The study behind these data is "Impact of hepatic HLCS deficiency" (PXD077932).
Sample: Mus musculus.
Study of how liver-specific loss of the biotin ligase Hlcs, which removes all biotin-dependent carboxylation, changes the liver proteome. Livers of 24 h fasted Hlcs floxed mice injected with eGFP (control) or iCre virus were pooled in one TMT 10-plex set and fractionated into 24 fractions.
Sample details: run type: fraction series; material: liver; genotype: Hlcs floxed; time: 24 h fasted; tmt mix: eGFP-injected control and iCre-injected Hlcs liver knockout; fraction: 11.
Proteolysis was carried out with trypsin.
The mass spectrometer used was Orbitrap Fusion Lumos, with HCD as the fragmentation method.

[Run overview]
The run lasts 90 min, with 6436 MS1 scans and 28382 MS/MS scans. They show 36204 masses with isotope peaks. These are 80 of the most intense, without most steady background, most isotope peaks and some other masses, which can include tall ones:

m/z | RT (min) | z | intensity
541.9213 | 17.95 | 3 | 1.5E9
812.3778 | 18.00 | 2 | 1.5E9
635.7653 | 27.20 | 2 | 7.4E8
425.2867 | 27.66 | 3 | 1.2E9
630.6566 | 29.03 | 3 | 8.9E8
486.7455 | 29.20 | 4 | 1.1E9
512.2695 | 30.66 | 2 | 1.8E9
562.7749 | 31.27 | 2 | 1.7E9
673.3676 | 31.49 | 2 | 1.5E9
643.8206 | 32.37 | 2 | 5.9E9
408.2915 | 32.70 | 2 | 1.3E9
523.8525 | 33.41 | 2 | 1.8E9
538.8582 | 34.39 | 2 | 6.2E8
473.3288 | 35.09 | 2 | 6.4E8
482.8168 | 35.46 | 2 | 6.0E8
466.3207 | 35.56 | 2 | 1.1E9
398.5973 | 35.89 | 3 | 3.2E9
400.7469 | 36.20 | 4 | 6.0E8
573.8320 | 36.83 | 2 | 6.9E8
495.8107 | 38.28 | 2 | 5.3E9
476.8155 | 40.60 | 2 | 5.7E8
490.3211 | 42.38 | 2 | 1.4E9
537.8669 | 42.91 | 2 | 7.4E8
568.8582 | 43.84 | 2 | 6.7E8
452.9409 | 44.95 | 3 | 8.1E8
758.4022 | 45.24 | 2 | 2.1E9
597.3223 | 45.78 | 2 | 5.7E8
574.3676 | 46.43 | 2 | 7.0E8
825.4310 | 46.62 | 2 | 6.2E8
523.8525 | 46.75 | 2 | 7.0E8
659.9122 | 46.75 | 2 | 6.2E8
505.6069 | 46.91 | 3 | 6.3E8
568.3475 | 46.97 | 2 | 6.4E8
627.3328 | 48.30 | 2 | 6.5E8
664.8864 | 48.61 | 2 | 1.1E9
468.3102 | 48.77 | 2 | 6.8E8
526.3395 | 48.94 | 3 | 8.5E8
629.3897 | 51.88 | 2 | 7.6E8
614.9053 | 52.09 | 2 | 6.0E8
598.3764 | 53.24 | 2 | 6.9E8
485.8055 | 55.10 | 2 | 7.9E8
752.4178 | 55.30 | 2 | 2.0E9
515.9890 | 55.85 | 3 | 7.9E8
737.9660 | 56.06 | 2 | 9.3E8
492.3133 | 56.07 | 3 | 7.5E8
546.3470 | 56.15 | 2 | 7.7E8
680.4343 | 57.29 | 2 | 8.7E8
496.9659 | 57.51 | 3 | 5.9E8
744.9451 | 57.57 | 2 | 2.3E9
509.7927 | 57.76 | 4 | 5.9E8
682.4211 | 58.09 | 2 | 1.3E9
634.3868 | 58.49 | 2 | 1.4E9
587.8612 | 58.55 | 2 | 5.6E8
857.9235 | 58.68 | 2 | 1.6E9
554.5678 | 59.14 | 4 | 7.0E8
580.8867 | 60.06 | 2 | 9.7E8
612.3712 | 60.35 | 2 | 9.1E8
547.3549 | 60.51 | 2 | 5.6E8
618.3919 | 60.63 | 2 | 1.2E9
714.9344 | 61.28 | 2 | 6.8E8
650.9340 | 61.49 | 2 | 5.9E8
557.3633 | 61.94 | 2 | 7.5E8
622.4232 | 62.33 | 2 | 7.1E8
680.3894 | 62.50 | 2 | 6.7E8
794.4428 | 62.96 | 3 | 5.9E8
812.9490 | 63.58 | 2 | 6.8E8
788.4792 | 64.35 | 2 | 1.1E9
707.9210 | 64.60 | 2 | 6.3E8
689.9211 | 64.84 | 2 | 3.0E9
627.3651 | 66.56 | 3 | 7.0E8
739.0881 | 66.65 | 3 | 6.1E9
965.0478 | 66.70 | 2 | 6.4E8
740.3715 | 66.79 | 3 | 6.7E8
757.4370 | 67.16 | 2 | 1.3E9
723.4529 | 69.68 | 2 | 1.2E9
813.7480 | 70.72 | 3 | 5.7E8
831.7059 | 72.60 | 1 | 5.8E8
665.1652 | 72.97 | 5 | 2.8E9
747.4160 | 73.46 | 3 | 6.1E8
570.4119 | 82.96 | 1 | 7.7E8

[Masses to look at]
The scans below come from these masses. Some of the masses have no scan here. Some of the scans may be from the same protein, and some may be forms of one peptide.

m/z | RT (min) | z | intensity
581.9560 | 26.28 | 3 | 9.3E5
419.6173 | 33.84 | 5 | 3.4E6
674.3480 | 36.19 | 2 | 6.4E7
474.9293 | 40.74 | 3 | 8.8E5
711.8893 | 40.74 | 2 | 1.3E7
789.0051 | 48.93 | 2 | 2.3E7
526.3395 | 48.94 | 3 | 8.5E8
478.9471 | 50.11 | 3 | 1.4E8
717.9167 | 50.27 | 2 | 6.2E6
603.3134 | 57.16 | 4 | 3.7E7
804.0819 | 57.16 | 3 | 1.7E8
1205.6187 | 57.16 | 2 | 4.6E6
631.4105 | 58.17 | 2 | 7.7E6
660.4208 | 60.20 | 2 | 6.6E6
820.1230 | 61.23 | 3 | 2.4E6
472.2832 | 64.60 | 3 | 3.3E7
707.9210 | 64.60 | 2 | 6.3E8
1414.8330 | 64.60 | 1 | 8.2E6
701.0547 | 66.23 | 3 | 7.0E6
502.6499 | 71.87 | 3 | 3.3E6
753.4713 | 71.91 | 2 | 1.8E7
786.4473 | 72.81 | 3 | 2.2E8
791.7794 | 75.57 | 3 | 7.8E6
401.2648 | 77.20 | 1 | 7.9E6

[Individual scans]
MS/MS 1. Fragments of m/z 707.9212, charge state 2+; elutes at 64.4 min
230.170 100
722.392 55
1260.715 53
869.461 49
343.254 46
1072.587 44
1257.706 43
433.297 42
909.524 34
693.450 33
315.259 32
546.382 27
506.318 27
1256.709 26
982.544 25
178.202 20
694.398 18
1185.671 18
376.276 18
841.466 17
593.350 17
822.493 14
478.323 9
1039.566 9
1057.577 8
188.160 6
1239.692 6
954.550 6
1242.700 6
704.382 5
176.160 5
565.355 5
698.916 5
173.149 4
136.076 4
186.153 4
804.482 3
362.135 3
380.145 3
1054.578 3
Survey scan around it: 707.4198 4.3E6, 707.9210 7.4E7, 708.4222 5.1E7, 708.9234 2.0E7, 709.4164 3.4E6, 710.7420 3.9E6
Annotated peaks:
376.276 y1 +K[TMT6plex]
433.297 y2 +G
546.382 y3 +L
693.450 y4 +F
822.493 y5 +E
909.524 y6 +S
1072.587 y7 +Y
343.254 b1 +[TMT6plex]-L
506.318 b2 +Y
593.350 b3 +S
722.392 b4 +E
869.461 b5 +F
982.544 b6 +L
1039.566 b7 +G
804.482 y5-H2O
1054.578 y7-H2O
704.382 b4-H2O
315.259 a1
478.323 a2
565.355 a3
694.398 a4
841.466 a5
954.550 a6
698.916 prec-H2O²⁺
362.135 internal-YSE-H2O
380.145 internal-YSE
136.076 imm. Y
230.170 cleaved tag
Putative peptide: [TMT6plex]-LYSEFLGK[TMT6plex]
Assignment confidence: 0.99
From: Glutathione S-transferase Mu 1 (Gstm1, P10649) (or a close relative)

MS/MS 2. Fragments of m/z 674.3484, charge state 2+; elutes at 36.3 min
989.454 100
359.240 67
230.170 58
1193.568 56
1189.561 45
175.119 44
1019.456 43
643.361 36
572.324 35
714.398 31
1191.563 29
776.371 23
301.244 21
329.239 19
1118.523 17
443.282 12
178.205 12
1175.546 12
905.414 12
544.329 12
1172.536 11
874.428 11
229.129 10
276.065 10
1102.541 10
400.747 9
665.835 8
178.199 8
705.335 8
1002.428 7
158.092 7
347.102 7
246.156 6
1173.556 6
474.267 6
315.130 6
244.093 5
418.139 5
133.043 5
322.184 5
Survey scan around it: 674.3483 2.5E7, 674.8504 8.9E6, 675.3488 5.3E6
Annotated peaks:
175.119 y1 +R
246.156 y2 +A
359.240 y3 +I
474.267 y4 +D
705.335 y6 +AC[Carbamidomethyl]
776.371 y7 +A
905.414 y8 +E
1019.456 y9 +N
329.239 b1 +[TMT6plex]-V
443.282 b2 +N
572.324 b3 +E
643.361 b4 +A
714.398 b5 +A
874.428 b6 +C[Carbamidomethyl]
989.454 b7 +D
1102.541 b8 +I
158.092 y1-NH3
229.129 y2-NH3
1002.428 y9-NH3
301.244 a1
544.329 a3
665.835 prec-NH3²⁺
244.093 internal-NE
276.065 internal-C[Carbamidomethyl]D
315.130 internal-NEA
347.102 internal-AC[Carbamidomethyl]D
418.139 internal-AAC[Carbamidomethyl]D
133.043 imm. C(cam)
230.170 cleaved tag
Putative peptide: [TMT6plex]-VNEAAC[Carbamidomethyl]DIAR
Assignment confidence: 0.99
From: Betaine--homocysteine S-methyltransferase 1 (Bhmt, O35490)

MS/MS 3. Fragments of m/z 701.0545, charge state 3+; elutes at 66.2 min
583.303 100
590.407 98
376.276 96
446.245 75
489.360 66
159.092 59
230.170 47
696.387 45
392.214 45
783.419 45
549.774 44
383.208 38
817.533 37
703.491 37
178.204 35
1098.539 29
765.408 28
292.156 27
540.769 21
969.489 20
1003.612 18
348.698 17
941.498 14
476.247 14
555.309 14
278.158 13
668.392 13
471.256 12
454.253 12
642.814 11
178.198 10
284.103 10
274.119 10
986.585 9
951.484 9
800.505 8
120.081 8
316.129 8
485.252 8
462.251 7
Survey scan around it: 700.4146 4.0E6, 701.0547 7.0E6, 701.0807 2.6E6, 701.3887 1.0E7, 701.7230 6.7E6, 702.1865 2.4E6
Annotated peaks:
376.276 y1 +K[TMT6plex]
489.360 y2 +I
590.407 y3 +T
703.491 y4 +L
817.533 y5 +N
1003.612 y6 +W
446.245 b2 +[TMT6plex]-TD
583.303 b3 +H
292.156 b3²⁺
696.387 b4 +L
348.698 b4²⁺
783.419 b5 +S
392.214 b5²⁺
485.252 b6²⁺ +W
1098.539 b7 +E
549.774 b7²⁺
642.814 b8²⁺ +W
800.505 y5-NH3
986.585 y6-NH3
765.408 b5-H2O
383.208 b5-H2O²⁺
951.484 b6-H2O
476.247 b6-H2O²⁺
540.769 b7-H2O²⁺
555.309 a3
668.392 a4
274.119 internal-SW
316.129 internal-WE
159.092 imm. W
230.170 cleaved tag
Putative peptide: [TMT6plex]-TDHLSWEWNLTIK[TMT6plex]
Assignment confidence: 0.99
From: Rho GDP-dissociation inhibitor 1 (Arhgdia, Q99PT1)

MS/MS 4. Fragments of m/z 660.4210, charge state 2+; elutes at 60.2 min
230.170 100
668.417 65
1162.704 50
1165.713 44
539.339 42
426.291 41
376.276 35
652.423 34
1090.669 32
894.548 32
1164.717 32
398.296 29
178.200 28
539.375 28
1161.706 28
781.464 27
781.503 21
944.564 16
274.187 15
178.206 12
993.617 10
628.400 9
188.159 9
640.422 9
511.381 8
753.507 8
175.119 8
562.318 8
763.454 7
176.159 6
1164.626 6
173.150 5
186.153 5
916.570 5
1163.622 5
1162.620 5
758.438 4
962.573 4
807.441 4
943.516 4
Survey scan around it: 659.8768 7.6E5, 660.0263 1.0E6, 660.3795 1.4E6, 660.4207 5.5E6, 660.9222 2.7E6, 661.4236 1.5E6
Annotated peaks:
376.276 y1 +K[TMT6plex]
539.339 y2 +Y
652.423 y3 +L
781.464 y4 +E
894.548 y5 +I
993.617 y6 +V
426.291 b2 +[TMT6plex]-PV
539.375 b3 +I
668.417 b4 +E
781.503 b5 +L
944.564 b6 +Y
763.454 y4-H2O
398.296 a2
511.381 a3
640.422 a4
753.507 a5
916.570 a6
230.170 cleaved tag
Putative peptide: [TMT6plex]-PVIELYK[TMT6plex]
Assignment confidence: 0.99
From: Adenylate kinase 4, mitochondrial (Ak4, Q9WUR9)

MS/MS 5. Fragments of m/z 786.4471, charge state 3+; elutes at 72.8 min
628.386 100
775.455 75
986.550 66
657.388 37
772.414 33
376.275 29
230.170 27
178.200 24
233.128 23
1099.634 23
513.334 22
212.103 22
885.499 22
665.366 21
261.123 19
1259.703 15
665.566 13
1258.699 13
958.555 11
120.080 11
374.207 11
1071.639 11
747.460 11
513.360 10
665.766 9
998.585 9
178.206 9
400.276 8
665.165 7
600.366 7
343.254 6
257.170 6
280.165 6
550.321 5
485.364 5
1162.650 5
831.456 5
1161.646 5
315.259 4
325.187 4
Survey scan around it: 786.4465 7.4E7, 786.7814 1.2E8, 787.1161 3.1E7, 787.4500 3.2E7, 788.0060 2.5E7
Annotated peaks:
376.275 y1 +K[TMT6plex]
513.334 y2 +H
257.170 y2²⁺
600.366 y3 +S
657.388 y4 +G
772.414 y5 +D
885.499 y6 +I
998.585 y7 +L
1161.646 y8 +Y
1258.699 y9 +P
343.254 b1 +[TMT6plex]-L
400.276 b2 +G
513.360 b3 +L
628.386 b4 +D
775.455 b5 +F
986.550 b7 +PN
1099.634 b8 +L
315.259 a1
485.364 a3
747.460 a5
958.555 a7
1071.639 a8
212.103 internal-PN
233.128 internal-PY-CO
261.123 internal-PY
325.187 internal-PNL
374.207 internal-LPY
120.080 imm. F
230.170 cleaved tag
1162.650 y8 isotope
1259.703 y9 isotope
Putative peptide: [TMT6plex]-LGLDFPNLPYLIDGSHK[TMT6plex]
Assignment confidence: 0.99
From: Glutathione S-transferase Mu 1 (Gstm1, P10649) (or a close relative)

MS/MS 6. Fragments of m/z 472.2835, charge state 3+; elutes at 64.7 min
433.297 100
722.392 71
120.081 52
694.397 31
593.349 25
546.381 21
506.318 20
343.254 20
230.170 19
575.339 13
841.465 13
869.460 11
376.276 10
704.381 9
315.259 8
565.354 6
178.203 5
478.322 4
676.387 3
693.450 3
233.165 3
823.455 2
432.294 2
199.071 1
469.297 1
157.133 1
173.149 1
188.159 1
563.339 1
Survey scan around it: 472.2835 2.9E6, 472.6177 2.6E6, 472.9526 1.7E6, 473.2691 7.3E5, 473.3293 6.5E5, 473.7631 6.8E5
The same neutral mass as scan 1, at another charge and at about the same time. The peaks in common include that scan's b2, b3, b4, b5, y1, y2, y3 and y4.
Annotated peaks:
376.276 y1 +K[TMT6plex]
433.297 y2 +G
546.381 y3 +L
693.450 y4 +F
343.254 b1 +[TMT6plex]-L
506.318 b2 +Y
593.349 b3 +S
722.392 b4 +E
869.460 b5 +F
575.339 b3-H2O
704.381 b4-H2O
315.259 a1
478.322 a2
565.354 a3
694.397 a4
841.465 a5
120.081 imm. F
230.170 cleaved tag
Putative peptide: [TMT6plex]-LYSEFLGK[TMT6plex]
Assignment confidence: 0.99
From: Glutathione S-transferase Mu 1 (Gstm1, P10649) (or a close relative)

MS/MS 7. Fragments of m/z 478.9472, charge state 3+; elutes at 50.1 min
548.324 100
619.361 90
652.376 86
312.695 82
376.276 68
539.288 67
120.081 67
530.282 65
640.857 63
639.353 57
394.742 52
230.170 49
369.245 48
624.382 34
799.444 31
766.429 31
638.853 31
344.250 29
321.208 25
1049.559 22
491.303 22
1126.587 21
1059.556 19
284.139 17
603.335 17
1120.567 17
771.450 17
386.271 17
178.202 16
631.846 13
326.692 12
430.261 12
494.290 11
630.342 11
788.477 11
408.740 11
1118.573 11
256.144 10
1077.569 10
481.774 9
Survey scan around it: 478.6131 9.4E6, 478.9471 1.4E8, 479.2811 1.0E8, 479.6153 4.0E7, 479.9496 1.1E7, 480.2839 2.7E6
Annotated peaks:
376.276 y1 +K[TMT6plex]
491.303 y2 +D
548.324 y3 +G
619.361 y4 +A
766.429 y5 +F
1049.559 y7 +PW
386.271 b1 +[TMT6plex]-R
408.740 b4²⁺ +PWF
1059.556 b7 +AGD
530.282 b7²⁺
652.376 b3-NH3
326.692 b3-NH3²⁺
799.444 b4-NH3
256.144 internal-PW-CO
284.139 internal-PW
120.081 imm. F
230.170 cleaved tag
Putative peptide: [TMT6plex]-RPWFAGDK[TMT6plex]
Assignment confidence: 0.99
From: Glutathione S-transferase Mu 1 (Gstm1, P10649) (or a close relative)

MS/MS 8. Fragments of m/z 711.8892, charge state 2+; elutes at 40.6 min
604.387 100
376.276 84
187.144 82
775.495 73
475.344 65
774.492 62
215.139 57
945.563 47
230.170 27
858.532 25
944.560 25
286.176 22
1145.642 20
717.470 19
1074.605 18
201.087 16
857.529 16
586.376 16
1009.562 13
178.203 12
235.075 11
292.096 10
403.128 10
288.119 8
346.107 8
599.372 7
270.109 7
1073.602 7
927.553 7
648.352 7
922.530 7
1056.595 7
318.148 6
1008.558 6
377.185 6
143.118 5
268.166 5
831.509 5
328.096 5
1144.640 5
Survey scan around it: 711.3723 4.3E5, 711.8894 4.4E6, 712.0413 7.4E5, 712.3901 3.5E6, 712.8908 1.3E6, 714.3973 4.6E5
Annotated peaks:
376.276 y1 +K[TMT6plex]
475.344 y2 +V
604.387 y3 +E
717.470 y4 +I
774.492 y5 +G
1008.558 y7 +SM[Oxidation]
215.139 b2 +TL
286.176 b3 +A
586.376 y3-H2O
857.529 y6-CH4SO
944.560 y7-CH4SO
1073.602 y8-CH4SO
1144.640 y9-CH4SO
268.166 b3-H2O
187.144 a2
201.087 internal-AE
235.075 internal-SM[Oxidation]
270.109 internal-AES-H2O
288.119 internal-AES
292.096 internal-SM[Oxidation]G
318.148 internal-M[Oxidation]GI
230.170 cleaved tag
Putative peptide: TLAESM[Oxidation]GIEVK[TMT6plex]
Assignment confidence: 0.99
From: Tyrosine aminotransferase (Tat, Q8QZR1)

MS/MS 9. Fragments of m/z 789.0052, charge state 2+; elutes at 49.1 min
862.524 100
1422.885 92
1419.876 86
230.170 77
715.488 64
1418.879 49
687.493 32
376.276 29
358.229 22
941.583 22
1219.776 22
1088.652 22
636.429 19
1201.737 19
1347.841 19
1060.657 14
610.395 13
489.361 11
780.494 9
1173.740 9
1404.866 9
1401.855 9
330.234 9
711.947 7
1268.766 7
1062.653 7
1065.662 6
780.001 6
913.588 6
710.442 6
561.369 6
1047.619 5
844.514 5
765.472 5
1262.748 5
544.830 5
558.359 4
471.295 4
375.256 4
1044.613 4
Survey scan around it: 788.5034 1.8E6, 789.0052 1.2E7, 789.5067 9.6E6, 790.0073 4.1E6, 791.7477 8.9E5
Annotated peaks:
376.276 y1 +K[TMT6plex]
489.361 y2 +L
636.429 y3 +F
765.472 y4 +E
862.524 y5 +P
1219.776 y6 +K[TMT6plex]
610.395 y6²⁺
358.229 b1 +[TMT6plex]-Q
715.488 b2 +K[TMT6plex]
941.583 b4 +PE
471.295 b4²⁺
1088.652 b5 +F
544.830 b5²⁺
1201.737 b6 +L
844.514 y5-H2O
330.234 a1
687.493 a2
913.588 a4
1060.657 a5
1173.740 a6
780.001 prec-H2O²⁺
780.494 prec-NH3²⁺
230.170 cleaved tag
Putative peptide: [TMT6plex]-QK[TMT6plex]PEFLK[TMT6plex]
Assignment confidence: 0.99
From: Glutathione S-transferase Mu 1 (Gstm1, P10649) (or a close relative)

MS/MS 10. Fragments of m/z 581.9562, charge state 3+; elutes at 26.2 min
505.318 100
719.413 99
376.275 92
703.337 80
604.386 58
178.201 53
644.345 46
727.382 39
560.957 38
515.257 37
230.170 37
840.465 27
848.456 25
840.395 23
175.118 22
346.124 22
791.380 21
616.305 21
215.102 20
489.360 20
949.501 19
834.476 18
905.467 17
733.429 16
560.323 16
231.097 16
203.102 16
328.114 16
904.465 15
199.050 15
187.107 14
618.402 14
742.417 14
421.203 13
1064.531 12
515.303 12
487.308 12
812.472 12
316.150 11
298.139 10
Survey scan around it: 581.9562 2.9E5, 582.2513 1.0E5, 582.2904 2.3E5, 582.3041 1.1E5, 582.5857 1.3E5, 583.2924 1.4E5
Annotated peaks:
175.118 y1 +R
515.257 y5
616.305 y6 +T
703.337 y7 +S
840.395 y8 +H
515.303 b3 +[TMT6plex]-SPT
644.345 b4 +E
791.380 b5 +M[Oxidation]
904.465 b6 +L
727.382 b5-CH4SO
840.465 b6-CH4SO
487.308 a3
230.170 cleaved tag
905.467 b6 isotope
Putative peptide: [TMT6plex]-SPTEM[Oxidation]LHSTPAGDR
Assignment confidence: 0.99
From: Transmembrane protein 41B (Tmem41b, Q8K1A5)

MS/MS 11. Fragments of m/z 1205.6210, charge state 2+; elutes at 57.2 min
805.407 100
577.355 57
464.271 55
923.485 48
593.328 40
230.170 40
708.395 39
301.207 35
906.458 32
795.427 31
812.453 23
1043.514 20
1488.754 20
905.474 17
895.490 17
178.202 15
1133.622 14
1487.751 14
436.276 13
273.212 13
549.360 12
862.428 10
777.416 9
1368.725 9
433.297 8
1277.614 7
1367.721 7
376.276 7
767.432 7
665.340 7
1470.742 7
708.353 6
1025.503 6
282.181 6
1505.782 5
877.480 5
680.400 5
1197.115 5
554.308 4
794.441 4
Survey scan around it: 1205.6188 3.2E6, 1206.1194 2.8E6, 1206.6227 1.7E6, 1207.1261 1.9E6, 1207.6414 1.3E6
Annotated peaks:
376.276 y1 +K[TMT6plex]
433.297 y2 +G
593.328 y3 +C[Carbamidomethyl]
708.353 y4 +D
805.407 y5 +P
906.458 y6 +T
1043.514 y7 +H
1277.614 y9 +AY
1487.751 y11 +PL
301.207 b1 +[TMT6plex]-A
464.271 b2 +Y
577.355 b3 +L
708.395 b4 +M
795.427 b5 +S
923.485 b6 +Q
1133.622 b8 +PL
1367.721 b10 +AY
1025.503 y7-H2O
777.416 b5-H2O
905.474 b6-H2O
273.212 a1
436.276 a2
549.360 a3
680.400 a4
767.432 a5
895.490 a6
1197.115 prec-NH3²⁺
282.181 internal-PLA
230.170 cleaved tag
1368.725 b10 isotope
1488.754 y11 isotope
Putative peptide: [TMT6plex]-AYLMSQPLAYHTPDC[Carbamidomethyl]GK[TMT6plex]
Assignment confidence: 0.99
From: Betaine--homocysteine S-methyltransferase 1 (Bhmt, O35490)

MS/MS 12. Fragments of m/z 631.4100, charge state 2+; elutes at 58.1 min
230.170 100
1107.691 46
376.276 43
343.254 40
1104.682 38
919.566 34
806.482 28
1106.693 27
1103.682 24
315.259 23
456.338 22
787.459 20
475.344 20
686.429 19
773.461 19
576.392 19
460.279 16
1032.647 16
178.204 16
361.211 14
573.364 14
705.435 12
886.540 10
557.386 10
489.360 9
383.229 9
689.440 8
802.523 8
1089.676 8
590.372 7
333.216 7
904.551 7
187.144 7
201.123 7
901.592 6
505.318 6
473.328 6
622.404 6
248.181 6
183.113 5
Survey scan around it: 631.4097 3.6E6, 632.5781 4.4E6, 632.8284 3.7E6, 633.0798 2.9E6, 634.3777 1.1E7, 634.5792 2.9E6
Annotated peaks:
376.276 y1 +K[TMT6plex]
489.360 y2 +L
576.392 y3 +S
705.435 y4 +E
806.482 y5 +T
919.566 y6 +L
343.254 b1 +[TMT6plex]-L
456.338 b2 +L
557.386 b3 +T
686.429 b4 +E
773.461 b5 +S
886.540 b6 +L
315.259 a1
622.404 prec-H2O²⁺
183.113 internal-SL-H2O
201.123 internal-SL
230.170 cleaved tag
Putative peptide: [TMT6plex]-LLTESLK[TMT6plex]
Assignment confidence: 0.99
From: Phosphoinositide 3-kinase adapter protein 1 (Pik3ap1, Q9EQ32)

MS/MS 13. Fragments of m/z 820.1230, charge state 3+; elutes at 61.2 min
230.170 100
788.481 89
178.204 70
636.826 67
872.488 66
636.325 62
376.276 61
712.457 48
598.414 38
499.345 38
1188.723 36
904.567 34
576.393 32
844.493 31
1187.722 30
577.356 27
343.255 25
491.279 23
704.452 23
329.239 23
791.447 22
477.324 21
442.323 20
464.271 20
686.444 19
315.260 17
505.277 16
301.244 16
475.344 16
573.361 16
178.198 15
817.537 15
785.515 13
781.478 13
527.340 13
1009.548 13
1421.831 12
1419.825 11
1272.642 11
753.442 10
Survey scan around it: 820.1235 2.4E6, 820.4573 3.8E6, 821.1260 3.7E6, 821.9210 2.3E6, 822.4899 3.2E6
Annotated peaks:
376.276 y1 +K[TMT6plex]
475.344 y2 +V
576.393 y3 +T
704.452 y4 +Q
817.537 y5 +L
904.567 y6 +S
1187.722 y9 +PSV
343.255 b1 +[TMT6plex]-I
442.323 b2 +V
499.345 b3 +G
598.414 b4 +V
712.457 b5 +N
872.488 b6 +C[Carbamidomethyl]
1009.548 b7 +H
505.277 b7²⁺
636.325 b9²⁺ +FD
686.444 y4-H2O
315.260 a1
844.493 a6
230.170 cleaved tag
636.826 b9²⁺ isotope
1188.723 y9 isotope
Putative peptide: [TMT6plex]-IVGVNC[Carbamidomethyl]HFDPSVSLQTVK[TMT6plex]
Assignment confidence: 0.99
From: Betaine--homocysteine S-methyltransferase 1 (Bhmt, O35490)

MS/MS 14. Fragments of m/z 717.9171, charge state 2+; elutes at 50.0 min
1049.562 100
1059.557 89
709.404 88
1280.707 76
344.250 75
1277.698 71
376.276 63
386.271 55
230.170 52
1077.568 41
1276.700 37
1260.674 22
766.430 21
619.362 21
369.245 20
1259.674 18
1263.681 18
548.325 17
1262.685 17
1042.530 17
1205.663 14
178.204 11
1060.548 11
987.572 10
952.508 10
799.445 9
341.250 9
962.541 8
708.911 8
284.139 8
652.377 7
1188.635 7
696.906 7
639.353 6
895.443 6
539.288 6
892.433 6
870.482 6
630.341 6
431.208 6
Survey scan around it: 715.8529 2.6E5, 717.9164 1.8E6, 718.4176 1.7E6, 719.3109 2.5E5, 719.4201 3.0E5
The same neutral mass as scan 7, in a different charge state and at about the same time. Recurring here: that scan's b1, b7, y1, y3, y4, y5 and y7.
Annotated peaks:
376.276 y1 +K[TMT6plex]
548.325 y3 +GD
619.362 y4 +A
766.430 y5 +F
952.508 y6 +W
1049.562 y7 +P
386.271 b1 +[TMT6plex]-R
1059.557 b7
652.377 b3-NH3
799.445 b4-NH3
870.482 b5-NH3
1042.530 b7-NH3
708.911 prec-H2O²⁺
709.404 prec-NH3²⁺
284.139 internal-PW
431.208 internal-PWF
230.170 cleaved tag
Putative peptide: [TMT6plex]-RPWFAGDK[TMT6plex]
Assignment confidence: 0.99
From: Glutathione S-transferase Mu 1 (Gstm1, P10649) (or a close relative)

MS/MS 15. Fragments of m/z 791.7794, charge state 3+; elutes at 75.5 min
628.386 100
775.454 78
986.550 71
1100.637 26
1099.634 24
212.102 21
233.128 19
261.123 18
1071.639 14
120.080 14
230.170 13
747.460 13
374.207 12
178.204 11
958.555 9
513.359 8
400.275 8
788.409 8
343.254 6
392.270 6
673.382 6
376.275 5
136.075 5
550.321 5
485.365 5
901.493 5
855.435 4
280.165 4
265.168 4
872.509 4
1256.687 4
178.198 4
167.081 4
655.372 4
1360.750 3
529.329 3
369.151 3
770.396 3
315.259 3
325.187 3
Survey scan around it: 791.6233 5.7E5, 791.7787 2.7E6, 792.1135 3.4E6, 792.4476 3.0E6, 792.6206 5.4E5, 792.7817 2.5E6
Compared with scan 5, the neutral mass is about 16.00 Da heavier. Recurring here: scan 5's b1, b2, b3, b4, b5, b7, b8 and y1. Moved by the same mass, divided by the ion's charge: scan 5's y2 to 529.329, y2²⁺ to 265.168, y4 to 673.382, y5 to 788.409, y6 to 901.493.
Annotated peaks:
376.275 y1 +K[TMT6plex]
529.329 y2 +H[Oxidation]
265.168 y2²⁺
673.382 y4 +GS
788.409 y5 +D
901.493 y6 +I
343.254 b1 +[TMT6plex]-L
400.275 b2 +G
513.359 b3 +L
628.386 b4 +D
775.454 b5 +F
872.509 b6 +P
986.550 b7 +N
1099.634 b8 +L
655.372 y4-H2O
770.396 y5-H2O
1256.687 y9-H2O
315.259 a1
485.365 a3
747.460 a5
958.555 a7
1071.639 a8
212.102 internal-PN
233.128 internal-PY-CO
261.123 internal-PY
325.187 internal-PNL
374.207 internal-LPY
120.080 imm. F
136.075 imm. Y
230.170 cleaved tag
1100.637 b8 isotope
Putative peptide: [TMT6plex]-LGLDFPNLPYLIDGSH[Oxidation]K[TMT6plex]
Assignment confidence: 0.90
From: Glutathione S-transferase Mu 1 (Gstm1, P10649) (or a close relative)

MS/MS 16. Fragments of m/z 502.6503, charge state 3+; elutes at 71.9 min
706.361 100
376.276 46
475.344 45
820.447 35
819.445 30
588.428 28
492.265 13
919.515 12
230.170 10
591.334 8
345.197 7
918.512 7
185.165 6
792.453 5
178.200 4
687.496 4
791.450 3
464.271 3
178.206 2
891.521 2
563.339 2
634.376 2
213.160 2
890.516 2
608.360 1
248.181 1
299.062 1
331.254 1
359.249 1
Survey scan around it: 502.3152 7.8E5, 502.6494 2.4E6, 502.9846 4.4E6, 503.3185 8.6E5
Annotated peaks:
376.276 y1 +K[TMT6plex]
475.344 y2 +V
588.428 y3 +L
687.496 y4 +V
345.197 b1 +[TMT6plex]-D
492.265 b2 +F
591.334 b3 +V
706.361 b4 +D
819.445 b5 +L
918.512 b6 +V
359.249 y1-NH3
464.271 a2
563.339 a3
791.450 a5
890.516 a6
185.165 internal-LV-CO
213.160 internal-LV
230.170 cleaved tag
Putative peptide: [TMT6plex]-DFVDLVLVK[TMT6plex]
Assignment confidence: 0.99
From: StAR-related lipid transfer protein 5 (Stard5, Q9EPQ7)

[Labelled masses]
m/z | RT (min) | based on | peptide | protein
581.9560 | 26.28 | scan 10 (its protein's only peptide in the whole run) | [TMT6plex]-SPTEM[Oxidation]LHSTPAGDR | Tmem41b (rests on one peptide)
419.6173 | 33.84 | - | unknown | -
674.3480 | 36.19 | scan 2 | [TMT6plex]-VNEAAC[Carbamidomethyl]DIAR | Bhmt
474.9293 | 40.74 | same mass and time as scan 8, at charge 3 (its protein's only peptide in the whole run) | TLAESM[Oxidation]GIEVK[TMT6plex] | Tat (rests on one peptide)
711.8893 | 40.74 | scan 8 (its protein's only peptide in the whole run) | TLAESM[Oxidation]GIEVK[TMT6plex] | Tat (rests on one peptide)
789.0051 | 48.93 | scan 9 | [TMT6plex]-QK[TMT6plex]PEFLK[TMT6plex] | Gstm1 (or a close relative)
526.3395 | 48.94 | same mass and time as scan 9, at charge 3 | [TMT6plex]-QK[TMT6plex]PEFLK[TMT6plex] | Gstm1 (or a close relative)
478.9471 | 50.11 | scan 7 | [TMT6plex]-RPWFAGDK[TMT6plex] | Gstm1 (or a close relative)
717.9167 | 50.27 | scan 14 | [TMT6plex]-RPWFAGDK[TMT6plex] | Gstm1 (or a close relative)
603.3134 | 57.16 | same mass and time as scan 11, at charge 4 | [TMT6plex]-AYLMSQPLAYHTPDC[Carbamidomethyl]GK[TMT6plex] | Bhmt
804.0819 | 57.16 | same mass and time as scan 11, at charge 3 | [TMT6plex]-AYLMSQPLAYHTPDC[Carbamidomethyl]GK[TMT6plex] | Bhmt
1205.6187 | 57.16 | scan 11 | [TMT6plex]-AYLMSQPLAYHTPDC[Carbamidomethyl]GK[TMT6plex] | Bhmt
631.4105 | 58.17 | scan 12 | [TMT6plex]-LLTESLK[TMT6plex] | Pik3ap1
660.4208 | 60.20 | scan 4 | [TMT6plex]-PVIELYK[TMT6plex] | Ak4
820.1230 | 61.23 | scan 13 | [TMT6plex]-IVGVNC[Carbamidomethyl]HFDPSVSLQTVK[TMT6plex] | Bhmt
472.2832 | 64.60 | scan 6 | [TMT6plex]-LYSEFLGK[TMT6plex] | Gstm1 (or a close relative)
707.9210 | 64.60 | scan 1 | [TMT6plex]-LYSEFLGK[TMT6plex] | Gstm1 (or a close relative)
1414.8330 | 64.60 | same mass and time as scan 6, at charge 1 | [TMT6plex]-LYSEFLGK[TMT6plex] | Gstm1 (or a close relative)
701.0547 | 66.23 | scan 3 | [TMT6plex]-TDHLSWEWNLTIK[TMT6plex] | Arhgdia
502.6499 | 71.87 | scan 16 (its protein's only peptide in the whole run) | [TMT6plex]-DFVDLVLVK[TMT6plex] | Stard5 (rests on one peptide)
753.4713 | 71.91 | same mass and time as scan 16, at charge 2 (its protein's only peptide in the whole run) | [TMT6plex]-DFVDLVLVK[TMT6plex] | Stard5 (rests on one peptide)
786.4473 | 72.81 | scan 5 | [TMT6plex]-LGLDFPNLPYLIDGSHK[TMT6plex] | Gstm1 (or a close relative)
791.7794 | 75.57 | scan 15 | [TMT6plex]-LGLDFPNLPYLIDGSH[Oxidation]K[TMT6plex] | Gstm1 (or a close relative)
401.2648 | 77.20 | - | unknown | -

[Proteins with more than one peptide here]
- Scans 1, 5, 6, 7, 9, 14 and 15: 4 peptides of Glutathione S-transferase Mu 1 (Gstm1, P10649). These scans cover residues 53-69, 123-129 and 137-152 of its 218 residues. Each could also come from a close relative.
- Scans 2, 11 and 13: 3 peptides of Betaine--homocysteine S-methyltransferase 1 (Bhmt, O35490). These scans cover residues 99-108, 212-229 and 242-258 of its 407 residues.